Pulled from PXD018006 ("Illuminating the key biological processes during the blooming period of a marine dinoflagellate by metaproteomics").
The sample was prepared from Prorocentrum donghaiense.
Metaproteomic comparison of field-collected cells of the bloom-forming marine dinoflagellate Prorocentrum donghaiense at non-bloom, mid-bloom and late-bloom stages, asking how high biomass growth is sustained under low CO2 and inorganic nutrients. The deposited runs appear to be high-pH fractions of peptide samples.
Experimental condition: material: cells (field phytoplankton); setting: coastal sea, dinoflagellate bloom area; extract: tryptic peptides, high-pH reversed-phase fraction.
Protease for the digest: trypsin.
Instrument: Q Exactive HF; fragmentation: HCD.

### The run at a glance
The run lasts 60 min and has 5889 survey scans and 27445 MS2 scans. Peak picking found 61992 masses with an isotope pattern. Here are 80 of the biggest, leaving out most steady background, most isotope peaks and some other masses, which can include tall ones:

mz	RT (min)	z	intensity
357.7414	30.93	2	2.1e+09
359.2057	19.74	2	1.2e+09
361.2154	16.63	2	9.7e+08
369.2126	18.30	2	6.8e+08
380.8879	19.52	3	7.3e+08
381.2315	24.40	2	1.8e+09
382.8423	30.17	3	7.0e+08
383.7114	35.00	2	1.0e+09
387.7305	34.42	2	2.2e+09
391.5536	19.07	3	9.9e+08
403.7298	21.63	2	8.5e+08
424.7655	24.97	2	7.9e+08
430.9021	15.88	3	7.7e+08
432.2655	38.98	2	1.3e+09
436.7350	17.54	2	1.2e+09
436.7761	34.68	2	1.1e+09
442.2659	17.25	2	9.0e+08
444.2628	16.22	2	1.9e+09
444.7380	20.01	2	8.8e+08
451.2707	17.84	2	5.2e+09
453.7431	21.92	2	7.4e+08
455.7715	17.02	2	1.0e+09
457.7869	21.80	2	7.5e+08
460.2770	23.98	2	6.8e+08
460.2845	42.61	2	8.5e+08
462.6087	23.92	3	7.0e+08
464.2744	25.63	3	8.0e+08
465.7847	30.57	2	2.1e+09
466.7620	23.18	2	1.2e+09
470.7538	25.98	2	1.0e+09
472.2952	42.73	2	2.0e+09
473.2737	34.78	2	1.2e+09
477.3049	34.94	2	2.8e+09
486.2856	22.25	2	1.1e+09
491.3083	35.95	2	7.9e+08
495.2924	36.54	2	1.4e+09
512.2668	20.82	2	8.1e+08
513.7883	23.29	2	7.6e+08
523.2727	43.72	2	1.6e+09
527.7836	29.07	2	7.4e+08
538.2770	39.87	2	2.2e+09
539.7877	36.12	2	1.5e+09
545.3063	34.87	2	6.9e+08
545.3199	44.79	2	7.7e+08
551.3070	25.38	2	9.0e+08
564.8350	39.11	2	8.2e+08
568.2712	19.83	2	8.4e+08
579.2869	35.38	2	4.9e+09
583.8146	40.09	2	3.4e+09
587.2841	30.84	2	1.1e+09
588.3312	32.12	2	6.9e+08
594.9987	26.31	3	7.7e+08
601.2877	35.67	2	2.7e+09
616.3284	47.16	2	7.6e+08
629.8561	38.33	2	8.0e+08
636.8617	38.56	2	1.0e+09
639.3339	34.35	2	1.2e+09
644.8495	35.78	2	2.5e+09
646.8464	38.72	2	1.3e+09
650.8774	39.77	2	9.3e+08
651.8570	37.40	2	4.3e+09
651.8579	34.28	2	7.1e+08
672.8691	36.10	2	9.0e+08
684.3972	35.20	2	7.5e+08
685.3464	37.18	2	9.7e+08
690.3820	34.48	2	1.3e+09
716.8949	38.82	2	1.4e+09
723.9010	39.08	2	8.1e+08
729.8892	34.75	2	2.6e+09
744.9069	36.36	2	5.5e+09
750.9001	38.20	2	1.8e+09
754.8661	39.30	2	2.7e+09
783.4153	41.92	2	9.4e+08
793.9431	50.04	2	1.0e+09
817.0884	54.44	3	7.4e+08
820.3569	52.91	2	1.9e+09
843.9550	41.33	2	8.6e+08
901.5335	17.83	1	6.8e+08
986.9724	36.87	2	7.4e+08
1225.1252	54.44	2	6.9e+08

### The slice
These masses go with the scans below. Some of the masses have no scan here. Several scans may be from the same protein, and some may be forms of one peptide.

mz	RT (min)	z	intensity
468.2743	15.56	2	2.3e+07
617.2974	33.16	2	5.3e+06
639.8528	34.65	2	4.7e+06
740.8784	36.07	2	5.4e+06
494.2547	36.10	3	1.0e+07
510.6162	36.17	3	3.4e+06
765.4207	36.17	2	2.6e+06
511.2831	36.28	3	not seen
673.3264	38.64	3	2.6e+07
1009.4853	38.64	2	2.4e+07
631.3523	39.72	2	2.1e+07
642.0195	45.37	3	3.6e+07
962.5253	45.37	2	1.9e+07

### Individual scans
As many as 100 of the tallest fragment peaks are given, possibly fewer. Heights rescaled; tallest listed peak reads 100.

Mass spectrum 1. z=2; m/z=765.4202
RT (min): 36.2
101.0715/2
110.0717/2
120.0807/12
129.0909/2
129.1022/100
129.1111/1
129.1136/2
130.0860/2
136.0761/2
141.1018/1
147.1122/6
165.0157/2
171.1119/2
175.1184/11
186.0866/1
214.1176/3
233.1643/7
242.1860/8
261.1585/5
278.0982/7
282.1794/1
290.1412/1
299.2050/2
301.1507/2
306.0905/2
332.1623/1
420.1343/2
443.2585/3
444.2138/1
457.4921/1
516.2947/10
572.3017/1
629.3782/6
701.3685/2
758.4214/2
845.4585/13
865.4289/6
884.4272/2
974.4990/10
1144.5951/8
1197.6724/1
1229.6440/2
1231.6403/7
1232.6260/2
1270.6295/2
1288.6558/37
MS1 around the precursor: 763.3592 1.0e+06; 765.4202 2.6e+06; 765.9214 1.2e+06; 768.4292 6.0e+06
Annotation:
y1	175.1184
y4	516.2947
y5	629.3782
y6	758.4214
y7	845.4585
y8	974.4990
y10	1144.5951
y11	1231.6403
y12	1288.6558
b2	242.1860
b3	299.2050
b5	443.2585
y12-H2O	1270.6295
b3-NH3	282.1794
b9-NH3	884.4272
R immonium	129.1136
Proposed sequence: LKGSGLESELPMLR
Reliability: secure

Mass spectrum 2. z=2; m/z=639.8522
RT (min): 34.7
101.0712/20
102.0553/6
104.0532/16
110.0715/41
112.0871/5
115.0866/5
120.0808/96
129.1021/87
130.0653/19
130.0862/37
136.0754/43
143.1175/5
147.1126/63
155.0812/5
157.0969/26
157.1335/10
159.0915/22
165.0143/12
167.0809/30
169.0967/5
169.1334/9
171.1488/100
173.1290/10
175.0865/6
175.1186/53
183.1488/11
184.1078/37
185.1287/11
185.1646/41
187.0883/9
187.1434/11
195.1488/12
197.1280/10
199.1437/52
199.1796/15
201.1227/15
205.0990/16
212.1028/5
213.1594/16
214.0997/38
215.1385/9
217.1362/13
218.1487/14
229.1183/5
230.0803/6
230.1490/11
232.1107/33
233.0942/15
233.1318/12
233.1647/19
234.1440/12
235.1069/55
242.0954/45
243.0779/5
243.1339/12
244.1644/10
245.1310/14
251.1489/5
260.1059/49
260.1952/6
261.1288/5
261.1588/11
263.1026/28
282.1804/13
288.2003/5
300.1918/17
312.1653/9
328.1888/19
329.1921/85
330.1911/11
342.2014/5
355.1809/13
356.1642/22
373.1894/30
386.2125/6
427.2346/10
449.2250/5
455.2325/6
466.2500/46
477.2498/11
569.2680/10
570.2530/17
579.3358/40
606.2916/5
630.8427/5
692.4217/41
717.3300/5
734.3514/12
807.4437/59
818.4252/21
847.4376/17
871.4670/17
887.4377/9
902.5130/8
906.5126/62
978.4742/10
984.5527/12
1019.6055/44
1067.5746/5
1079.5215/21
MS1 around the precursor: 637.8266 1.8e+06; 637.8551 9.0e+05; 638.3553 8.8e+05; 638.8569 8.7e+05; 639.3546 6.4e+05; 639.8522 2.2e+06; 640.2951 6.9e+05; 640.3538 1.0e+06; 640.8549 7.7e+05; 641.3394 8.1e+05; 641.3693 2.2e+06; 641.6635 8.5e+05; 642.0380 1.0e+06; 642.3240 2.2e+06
Annotation:
y1	147.1126
y7	902.5130
b2	263.1026
b7	871.4670
b8	984.5527
y1-H2O	129.1021
y1-NH3	130.0862
y2-CH4SO	230.1490
y6-H2O++	386.2125
b7-H2O++	427.2346
a2	235.1069
parent-NH3++	630.8427
E immonium	102.0553
M immonium	104.0532
R-NH3 immonium	112.0871
F immonium	120.0808
Proposed sequence: DFLLRPELM(ox)K with an M+1 precursor
Reliability: uncertain

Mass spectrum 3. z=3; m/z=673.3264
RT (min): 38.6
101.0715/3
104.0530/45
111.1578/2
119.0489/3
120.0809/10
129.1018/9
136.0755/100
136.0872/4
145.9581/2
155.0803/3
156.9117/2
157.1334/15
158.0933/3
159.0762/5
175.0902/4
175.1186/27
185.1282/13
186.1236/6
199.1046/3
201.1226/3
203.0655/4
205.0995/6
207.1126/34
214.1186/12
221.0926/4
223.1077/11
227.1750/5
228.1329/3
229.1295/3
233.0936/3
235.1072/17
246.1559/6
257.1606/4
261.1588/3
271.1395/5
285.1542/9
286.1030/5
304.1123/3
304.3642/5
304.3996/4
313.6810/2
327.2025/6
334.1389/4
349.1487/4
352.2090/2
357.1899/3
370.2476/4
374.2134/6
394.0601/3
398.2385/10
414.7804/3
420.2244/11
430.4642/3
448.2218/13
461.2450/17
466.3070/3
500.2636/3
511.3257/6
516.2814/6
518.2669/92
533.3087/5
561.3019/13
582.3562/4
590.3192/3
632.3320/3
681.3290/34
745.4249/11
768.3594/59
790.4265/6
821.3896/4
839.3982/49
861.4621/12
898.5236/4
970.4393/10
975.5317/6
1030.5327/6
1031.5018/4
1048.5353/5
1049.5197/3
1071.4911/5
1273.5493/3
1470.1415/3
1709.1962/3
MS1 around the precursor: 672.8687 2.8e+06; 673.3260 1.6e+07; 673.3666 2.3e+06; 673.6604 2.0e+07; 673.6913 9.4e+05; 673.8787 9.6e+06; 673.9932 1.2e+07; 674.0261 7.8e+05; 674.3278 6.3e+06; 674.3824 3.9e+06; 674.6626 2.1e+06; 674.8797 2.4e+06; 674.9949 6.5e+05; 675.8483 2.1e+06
Annotation:
y1	175.1186
y2	246.1559
y3	374.2134
y4	461.2450
y5	518.2669
y6	681.3290
y7	768.3594
y8	839.3982
y12	1273.5493
b2	235.1072
b4	349.1487
b5	448.2218
b6	561.3019
b8	745.4249
y1-NH3	158.0933
y2-NH3	229.1295
y3-NH3	357.1899
y8-H2O	821.3896
a2	207.1126
a5	420.2244
a6	533.3087
internal LA-CO	157.1334
internal AS	159.0762
internal LA	185.1282
internal GGV	214.1186
internal YG	221.0926
internal LL	227.1750
internal AGGV	285.1542
internal GGVL	327.2025
Q immonium	101.0715
M immonium	104.0530
Y immonium	136.0755
Proposed sequence: YAGGVLLAADTM(ox)ASYGSQAR
Reliability: secure

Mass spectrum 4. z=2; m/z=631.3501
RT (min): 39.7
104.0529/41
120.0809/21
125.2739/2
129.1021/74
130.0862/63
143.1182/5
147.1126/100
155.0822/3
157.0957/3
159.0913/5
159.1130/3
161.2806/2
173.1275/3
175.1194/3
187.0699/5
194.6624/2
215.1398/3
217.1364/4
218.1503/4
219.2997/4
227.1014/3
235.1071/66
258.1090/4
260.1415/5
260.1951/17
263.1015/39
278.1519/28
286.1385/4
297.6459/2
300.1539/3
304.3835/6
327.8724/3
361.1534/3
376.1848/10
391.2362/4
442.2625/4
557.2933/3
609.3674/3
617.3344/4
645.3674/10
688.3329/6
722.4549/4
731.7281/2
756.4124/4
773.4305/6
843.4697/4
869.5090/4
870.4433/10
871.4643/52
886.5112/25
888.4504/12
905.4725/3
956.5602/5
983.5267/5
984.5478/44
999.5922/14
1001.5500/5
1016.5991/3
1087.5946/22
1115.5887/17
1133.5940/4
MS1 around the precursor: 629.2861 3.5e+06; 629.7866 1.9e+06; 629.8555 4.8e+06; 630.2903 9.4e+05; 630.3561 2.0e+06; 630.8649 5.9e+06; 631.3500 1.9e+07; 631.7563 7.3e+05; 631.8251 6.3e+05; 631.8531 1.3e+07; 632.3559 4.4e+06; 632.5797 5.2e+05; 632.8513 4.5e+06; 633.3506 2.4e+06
Annotation:
y1	147.1126
y2	278.1519
y3	391.2362
y5	617.3344
y6	773.4305
y7	886.5112
y8	999.5922
b2	263.1015
b3	376.1848
b5	645.3674
b7	871.4643
b8	984.5478
b9	1115.5887
y1-H2O	129.1021
y1-NH3	130.0862
y2-H2O	260.1415
a2	235.1071
a7	843.4697
a9	1087.5946
internal PE	227.1014
M immonium	104.0529
F immonium	120.0809
Proposed sequence: DFLLRPELMK
Reliability: secure

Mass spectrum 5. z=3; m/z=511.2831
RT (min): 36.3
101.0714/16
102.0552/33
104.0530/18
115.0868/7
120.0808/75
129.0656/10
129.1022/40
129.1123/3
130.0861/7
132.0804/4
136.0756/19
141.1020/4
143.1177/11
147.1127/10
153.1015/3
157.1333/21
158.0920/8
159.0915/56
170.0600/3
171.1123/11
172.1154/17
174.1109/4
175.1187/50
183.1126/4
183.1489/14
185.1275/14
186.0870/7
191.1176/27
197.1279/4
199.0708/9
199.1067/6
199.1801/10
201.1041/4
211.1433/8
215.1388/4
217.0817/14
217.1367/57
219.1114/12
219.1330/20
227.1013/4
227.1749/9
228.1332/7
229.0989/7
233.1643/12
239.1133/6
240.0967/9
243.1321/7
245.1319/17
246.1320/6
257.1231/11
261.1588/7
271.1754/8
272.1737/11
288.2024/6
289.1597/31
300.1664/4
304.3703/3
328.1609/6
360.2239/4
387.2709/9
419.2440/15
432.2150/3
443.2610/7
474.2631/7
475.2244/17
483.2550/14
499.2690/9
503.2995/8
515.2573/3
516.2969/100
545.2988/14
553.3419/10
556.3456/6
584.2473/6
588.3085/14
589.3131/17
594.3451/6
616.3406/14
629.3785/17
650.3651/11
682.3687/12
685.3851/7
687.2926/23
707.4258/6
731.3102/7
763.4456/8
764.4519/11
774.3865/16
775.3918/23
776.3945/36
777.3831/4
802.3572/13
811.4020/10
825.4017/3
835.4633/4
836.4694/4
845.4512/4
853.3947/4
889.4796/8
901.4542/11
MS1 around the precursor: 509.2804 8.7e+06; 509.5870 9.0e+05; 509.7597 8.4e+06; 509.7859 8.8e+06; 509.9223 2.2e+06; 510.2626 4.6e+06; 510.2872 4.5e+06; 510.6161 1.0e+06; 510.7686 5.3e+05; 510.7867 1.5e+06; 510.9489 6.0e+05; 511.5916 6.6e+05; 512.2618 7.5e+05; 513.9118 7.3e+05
Annotation:
y1	175.1187
y2	288.2024
y3	419.2440
y4	516.2969
y5	629.3785
y7	845.4512
b5	443.2610
b6	556.3456
b7	685.3851
b9	901.4542
y1-NH3	158.0920
y2-NH3	271.1754
y4-NH3	499.2690
b3-H2O++	141.1020
E immonium	102.0552
M immonium	104.0530
R immonium	129.1123
Proposed sequence: LKGSGLESELPMLR with an M+2 precursor
Reliability: secure

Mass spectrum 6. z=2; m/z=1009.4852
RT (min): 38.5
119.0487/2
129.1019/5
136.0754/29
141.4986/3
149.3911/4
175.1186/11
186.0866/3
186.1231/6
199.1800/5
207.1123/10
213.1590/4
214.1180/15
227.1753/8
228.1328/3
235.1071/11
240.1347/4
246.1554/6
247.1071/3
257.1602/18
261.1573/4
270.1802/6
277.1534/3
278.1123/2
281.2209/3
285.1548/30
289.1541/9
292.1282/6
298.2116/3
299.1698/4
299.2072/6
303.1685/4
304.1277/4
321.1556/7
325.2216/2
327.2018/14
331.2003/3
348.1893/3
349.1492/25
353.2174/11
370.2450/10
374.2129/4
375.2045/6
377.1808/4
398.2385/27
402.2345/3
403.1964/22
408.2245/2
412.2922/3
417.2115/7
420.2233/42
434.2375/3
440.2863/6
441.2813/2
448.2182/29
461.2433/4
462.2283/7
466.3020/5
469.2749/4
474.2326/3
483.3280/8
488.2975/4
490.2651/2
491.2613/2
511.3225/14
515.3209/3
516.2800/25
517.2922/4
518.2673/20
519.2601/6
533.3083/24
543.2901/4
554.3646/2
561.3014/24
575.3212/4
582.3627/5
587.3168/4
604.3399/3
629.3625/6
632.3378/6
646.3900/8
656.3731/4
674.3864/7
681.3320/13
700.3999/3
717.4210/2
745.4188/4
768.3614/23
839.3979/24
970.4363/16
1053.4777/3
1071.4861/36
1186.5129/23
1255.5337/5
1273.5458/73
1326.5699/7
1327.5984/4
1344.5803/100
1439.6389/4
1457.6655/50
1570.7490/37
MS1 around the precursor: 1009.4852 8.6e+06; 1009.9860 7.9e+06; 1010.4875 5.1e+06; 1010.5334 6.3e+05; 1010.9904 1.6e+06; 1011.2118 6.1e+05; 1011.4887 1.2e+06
The same neutral mass as scan 3, in a different charge state and at about the same time. Shared peaks include that scan's y2, y3, y4, y5, y6, y7, y8 and y12.
Annotation:
y1	175.1186
y2	246.1554
y3	374.2129
y4	461.2433
y5	518.2673
y6	681.3320
y7	768.3614
y8	839.3979
y12	1273.5458
y13	1344.5803
y14	1457.6655
y15	1570.7490
b2	235.1071
b3	292.1282
b4	349.1492
b5	448.2182
b6	561.3014
b7	674.3864
b8	745.4188
y12-H2O	1255.5337
y13-H2O	1326.5699
b6-H2O	543.2901
b7-H2O	656.3731
a2	207.1123
a4	321.1556
a5	420.2233
a6	533.3083
a7	646.3900
internal AGG	186.0866
internal LL-CO	199.1800
internal VL	213.1590
internal GGV	214.1180
internal LL	227.1753
internal GVL	270.1802
internal AGGV	285.1548
internal LLA	298.2116
internal GGVL	327.2018
Y immonium	136.0754
Proposed sequence: YAGGVLLAADTM(ox)ASYGSQAR
Reliability: secure

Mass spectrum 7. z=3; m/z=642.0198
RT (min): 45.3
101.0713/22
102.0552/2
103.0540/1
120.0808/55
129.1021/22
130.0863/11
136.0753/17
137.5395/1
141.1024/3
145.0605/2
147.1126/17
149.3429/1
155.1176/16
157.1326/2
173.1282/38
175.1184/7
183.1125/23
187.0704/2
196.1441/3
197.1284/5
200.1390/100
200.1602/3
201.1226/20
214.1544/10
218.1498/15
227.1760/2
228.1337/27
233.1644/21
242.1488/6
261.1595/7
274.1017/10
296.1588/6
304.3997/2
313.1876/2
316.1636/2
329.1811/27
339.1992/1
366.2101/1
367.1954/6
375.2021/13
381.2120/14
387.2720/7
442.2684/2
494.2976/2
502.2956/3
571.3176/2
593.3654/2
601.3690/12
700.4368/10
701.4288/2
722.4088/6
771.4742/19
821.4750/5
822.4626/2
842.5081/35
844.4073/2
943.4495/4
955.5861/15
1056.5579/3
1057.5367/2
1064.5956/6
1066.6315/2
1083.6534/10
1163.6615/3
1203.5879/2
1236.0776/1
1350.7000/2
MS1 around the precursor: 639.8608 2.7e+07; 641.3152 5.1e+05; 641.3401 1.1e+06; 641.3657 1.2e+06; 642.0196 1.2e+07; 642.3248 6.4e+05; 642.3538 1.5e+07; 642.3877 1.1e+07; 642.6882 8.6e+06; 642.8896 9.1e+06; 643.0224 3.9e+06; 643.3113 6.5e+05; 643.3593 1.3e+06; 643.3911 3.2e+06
Annotation:
y1	147.1126
y2	218.1498
y3	381.2120
y4	494.2976
y5	593.3654
y6	722.4088
y7	821.4750
y9	1064.5956
y10	1163.6615
b2	228.1337
b3	375.2021
y1-H2O	129.1021
y1-NH3	130.0863
y2-NH3	201.1226
a2	200.1390
internal SG	145.0605
internal GE	187.0704
internal LF-CO	233.1644
internal LF	261.1595
internal SGE	274.1017
internal VDKV	442.2684
E immonium	102.0552
F immonium	120.0808
Y immonium	136.0753
Proposed sequence: NLFLSGEVDKVEVIYAK
Reliability: secure

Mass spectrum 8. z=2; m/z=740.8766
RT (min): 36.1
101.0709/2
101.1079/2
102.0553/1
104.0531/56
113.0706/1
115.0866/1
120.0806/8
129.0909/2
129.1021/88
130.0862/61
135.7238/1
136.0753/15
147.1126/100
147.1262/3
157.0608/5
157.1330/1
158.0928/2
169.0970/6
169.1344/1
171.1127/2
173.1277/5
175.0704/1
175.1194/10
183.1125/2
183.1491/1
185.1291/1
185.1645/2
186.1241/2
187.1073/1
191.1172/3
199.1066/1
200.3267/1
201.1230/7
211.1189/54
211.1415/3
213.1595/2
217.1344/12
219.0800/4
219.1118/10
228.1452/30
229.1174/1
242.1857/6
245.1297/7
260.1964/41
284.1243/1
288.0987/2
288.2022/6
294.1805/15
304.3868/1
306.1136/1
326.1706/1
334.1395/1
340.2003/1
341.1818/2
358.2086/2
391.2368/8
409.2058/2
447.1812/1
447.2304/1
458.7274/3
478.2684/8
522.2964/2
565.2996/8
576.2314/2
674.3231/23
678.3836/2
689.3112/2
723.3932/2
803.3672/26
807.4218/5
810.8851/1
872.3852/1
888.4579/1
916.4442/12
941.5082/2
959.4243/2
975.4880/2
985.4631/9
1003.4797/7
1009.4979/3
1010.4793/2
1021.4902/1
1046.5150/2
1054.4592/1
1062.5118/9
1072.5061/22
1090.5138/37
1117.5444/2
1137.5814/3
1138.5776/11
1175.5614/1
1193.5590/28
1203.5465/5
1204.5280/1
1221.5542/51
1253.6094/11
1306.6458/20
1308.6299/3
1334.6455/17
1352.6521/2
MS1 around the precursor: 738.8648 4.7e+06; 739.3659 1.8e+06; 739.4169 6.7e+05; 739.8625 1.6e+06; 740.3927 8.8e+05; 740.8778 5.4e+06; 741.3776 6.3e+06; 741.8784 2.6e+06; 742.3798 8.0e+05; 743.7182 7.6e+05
Annotation:
y1	147.1126
y2	260.1964
y3	391.2368
y4	478.2684
y5	565.2996
y6	678.3836
y7	807.4218
y11	1253.6094
b2	228.1452
b6	674.3231
b7	803.3672
b8	916.4442
b8++	458.7274
b9	1003.4797
b10	1090.5138
b11	1221.5542
b12	1334.6455
y1-H2O	129.1021
y1-NH3	130.0862
y2-H2O	242.1857
b2-NH3	211.1189
b9-H2O	985.4631
b10-H2O	1072.5061
b11-H2O	1203.5465
b11-NH3	1204.5280
a8	888.4579
a9	975.4880
a11	1193.5590
a12	1306.6458
internal SS-H2O	157.0608
internal LS-CO	173.1277
internal SS	175.0704
internal LS-H2O	183.1125
internal LS	201.1230
internal PF-CO	217.1344
internal SM	219.0800
internal PF	245.1297
internal SSM-H2O	288.0987
internal SSM	306.1136
internal PFSDE	576.2314
internal PFSDEL	689.3112
K immonium	101.1079
E immonium	102.0553
M immonium	104.0531
F immonium	120.0806
Proposed sequence: ARPFSDELSSMIK
Reliability: secure

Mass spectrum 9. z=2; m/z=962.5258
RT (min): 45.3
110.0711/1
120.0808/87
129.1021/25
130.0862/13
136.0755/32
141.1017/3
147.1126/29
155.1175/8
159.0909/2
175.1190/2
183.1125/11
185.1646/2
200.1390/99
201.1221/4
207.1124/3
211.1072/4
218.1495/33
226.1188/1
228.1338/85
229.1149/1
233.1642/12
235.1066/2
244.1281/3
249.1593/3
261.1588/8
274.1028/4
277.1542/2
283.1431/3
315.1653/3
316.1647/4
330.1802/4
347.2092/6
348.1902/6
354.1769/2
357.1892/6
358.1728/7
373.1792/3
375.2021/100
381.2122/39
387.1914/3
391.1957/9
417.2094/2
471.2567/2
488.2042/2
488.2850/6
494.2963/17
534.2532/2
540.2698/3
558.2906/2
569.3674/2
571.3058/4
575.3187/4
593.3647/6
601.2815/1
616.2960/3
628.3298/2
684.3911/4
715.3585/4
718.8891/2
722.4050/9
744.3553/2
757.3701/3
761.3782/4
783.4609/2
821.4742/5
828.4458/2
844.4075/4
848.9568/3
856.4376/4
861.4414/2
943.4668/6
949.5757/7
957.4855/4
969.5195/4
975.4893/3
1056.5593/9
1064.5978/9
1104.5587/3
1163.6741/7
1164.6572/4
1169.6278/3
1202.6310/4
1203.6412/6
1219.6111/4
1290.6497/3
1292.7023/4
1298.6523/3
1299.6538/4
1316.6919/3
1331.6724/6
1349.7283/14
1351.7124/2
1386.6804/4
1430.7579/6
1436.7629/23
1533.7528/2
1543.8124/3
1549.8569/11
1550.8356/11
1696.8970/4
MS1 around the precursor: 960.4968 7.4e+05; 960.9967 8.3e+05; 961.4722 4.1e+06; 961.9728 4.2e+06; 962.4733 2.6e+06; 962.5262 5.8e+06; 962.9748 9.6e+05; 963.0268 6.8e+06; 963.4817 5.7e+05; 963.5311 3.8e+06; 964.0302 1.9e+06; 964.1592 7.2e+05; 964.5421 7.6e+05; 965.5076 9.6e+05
Same neutral mass as scan 7, at another charge and at about the same time. Shared peaks include that scan's y2, y3, y4, y5, y6, y7, y9 and y10.
Annotation:
y1	147.1126
y2	218.1495
y3	381.2122
y4	494.2963
y5	593.3647
y6	722.4050
y7	821.4742
y8	949.5757
y9	1064.5978
y10	1163.6741
y11	1292.7023
y12	1349.7283
y13	1436.7629
y13++	718.8891
y14	1549.8569
y15	1696.8970
y15++	848.9568
b2	228.1338
b3	375.2021
b4	488.2850
b5	575.3187
b7	761.3782
b9	975.4893
b11	1202.6310
b12	1331.6724
b13	1430.7579
b14	1543.8124
y1-H2O	129.1021
y1-NH3	130.0862
y2-NH3	201.1221
b2-NH3	211.1072
b3-H2O	357.1892
b3-NH3	358.1728
b4-NH3	471.2567
b5-NH3	558.2906
b7-NH3	744.3553
a2	200.1390
a3	347.2092
internal YA-CO	207.1124
internal LF-CO	233.1642
internal YA	235.1066
internal DK	244.1281
internal IY-CO	249.1593
internal LF	261.1588
internal SGE	274.1028
internal IY	277.1542
internal FLS-H2O	330.1802
internal FLS	348.1902
F immonium	120.0808
Y immonium	136.0755
b11 isotope	1203.6412
Proposed sequence: NLFLSGEVDKVEVIYAK
Reliability: secure

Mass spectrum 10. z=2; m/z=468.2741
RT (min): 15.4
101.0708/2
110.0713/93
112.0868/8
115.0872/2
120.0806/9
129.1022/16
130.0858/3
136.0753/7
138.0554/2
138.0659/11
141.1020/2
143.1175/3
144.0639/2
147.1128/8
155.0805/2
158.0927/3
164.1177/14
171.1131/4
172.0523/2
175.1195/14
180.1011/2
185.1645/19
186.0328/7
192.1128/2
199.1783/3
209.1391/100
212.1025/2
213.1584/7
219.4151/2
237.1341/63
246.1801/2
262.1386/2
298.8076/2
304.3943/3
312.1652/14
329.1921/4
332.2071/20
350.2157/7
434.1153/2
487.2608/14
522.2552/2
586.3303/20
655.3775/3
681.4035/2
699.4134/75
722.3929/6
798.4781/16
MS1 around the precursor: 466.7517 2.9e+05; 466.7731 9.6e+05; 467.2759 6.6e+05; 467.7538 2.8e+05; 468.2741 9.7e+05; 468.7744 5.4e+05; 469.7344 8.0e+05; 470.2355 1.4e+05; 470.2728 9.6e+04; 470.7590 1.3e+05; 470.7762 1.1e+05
Annotation:
y1	175.1195
y3	329.1921
y5	487.2608
y6	586.3303
y7	699.4134
y8	798.4781
b2	237.1341
b3	350.2157
y1-NH3	158.0927
y3-NH3	312.1652
y7-H2O	681.4035
b3-H2O	332.2071
a2	209.1391
internal PG	155.0805
internal VI-CO	185.1645
internal VI	213.1584
H immonium	110.0713
R-NH3 immonium	112.0868
Proposed sequence: HVIVGTPGR
Reliability: uncertain
Competing matches: HVLVGTPGR (uncertain)

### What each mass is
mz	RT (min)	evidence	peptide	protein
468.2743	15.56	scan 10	HVIVGTPGR (I or L uncertain)	RNA helicase (A0ABN9T4P3)
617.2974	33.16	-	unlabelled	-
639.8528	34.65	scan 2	DFLLRPELM(ox)K with an M+1 precursor (uncertain)	RNA helicase (A0ABN9T4P3), if the peptide is right
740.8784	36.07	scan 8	ARPFSDELSSMIK	F-ATPase gamma subunit (A0ABN9S2D6)
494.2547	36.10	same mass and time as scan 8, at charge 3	ARPFSDELSSMIK	F-ATPase gamma subunit (A0ABN9S2D6)
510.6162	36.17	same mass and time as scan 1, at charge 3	LKGSGLESELPMLR	F-ATPase gamma subunit (A0ABN9S2D6)
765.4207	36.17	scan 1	LKGSGLESELPMLR	F-ATPase gamma subunit (A0ABN9S2D6)
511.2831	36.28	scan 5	LKGSGLESELPMLR with an M+2 precursor	F-ATPase gamma subunit (A0ABN9S2D6)
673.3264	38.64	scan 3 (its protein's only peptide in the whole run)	YAGGVLLAADTM(ox)ASYGSQAR	Proteasome subunit beta (A0ABN9QP63) (rests on one peptide)
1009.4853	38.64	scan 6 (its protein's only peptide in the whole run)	YAGGVLLAADTM(ox)ASYGSQAR	Proteasome subunit beta (A0ABN9QP63) (rests on one peptide)
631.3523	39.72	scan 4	DFLLRPELMK	RNA helicase (A0ABN9T4P3)
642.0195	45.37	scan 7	NLFLSGEVDKVEVIYAK	F-ATPase gamma subunit (A0ABN9S2D6)
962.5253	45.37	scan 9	NLFLSGEVDKVEVIYAK	F-ATPase gamma subunit (A0ABN9S2D6)

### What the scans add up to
- Scans 1, 5, 7, 8 and 9: 3 peptides of F-ATPase gamma subunit (PCOR1329_LOCUS25921, A0ABN9S2D6, Prorocentrum cordatum). These scans cover residues 179-191, 197-210 and 304-320 of its 514 residues.
- Scans 4 and 10: 2 peptides of RNA helicase (PCOR1329_LOCUS35545, A0ABN9T4P3, Prorocentrum cordatum). These scans cover residues 49-58 and 162-170 of its 447 residues. Scan 2 may belong here too.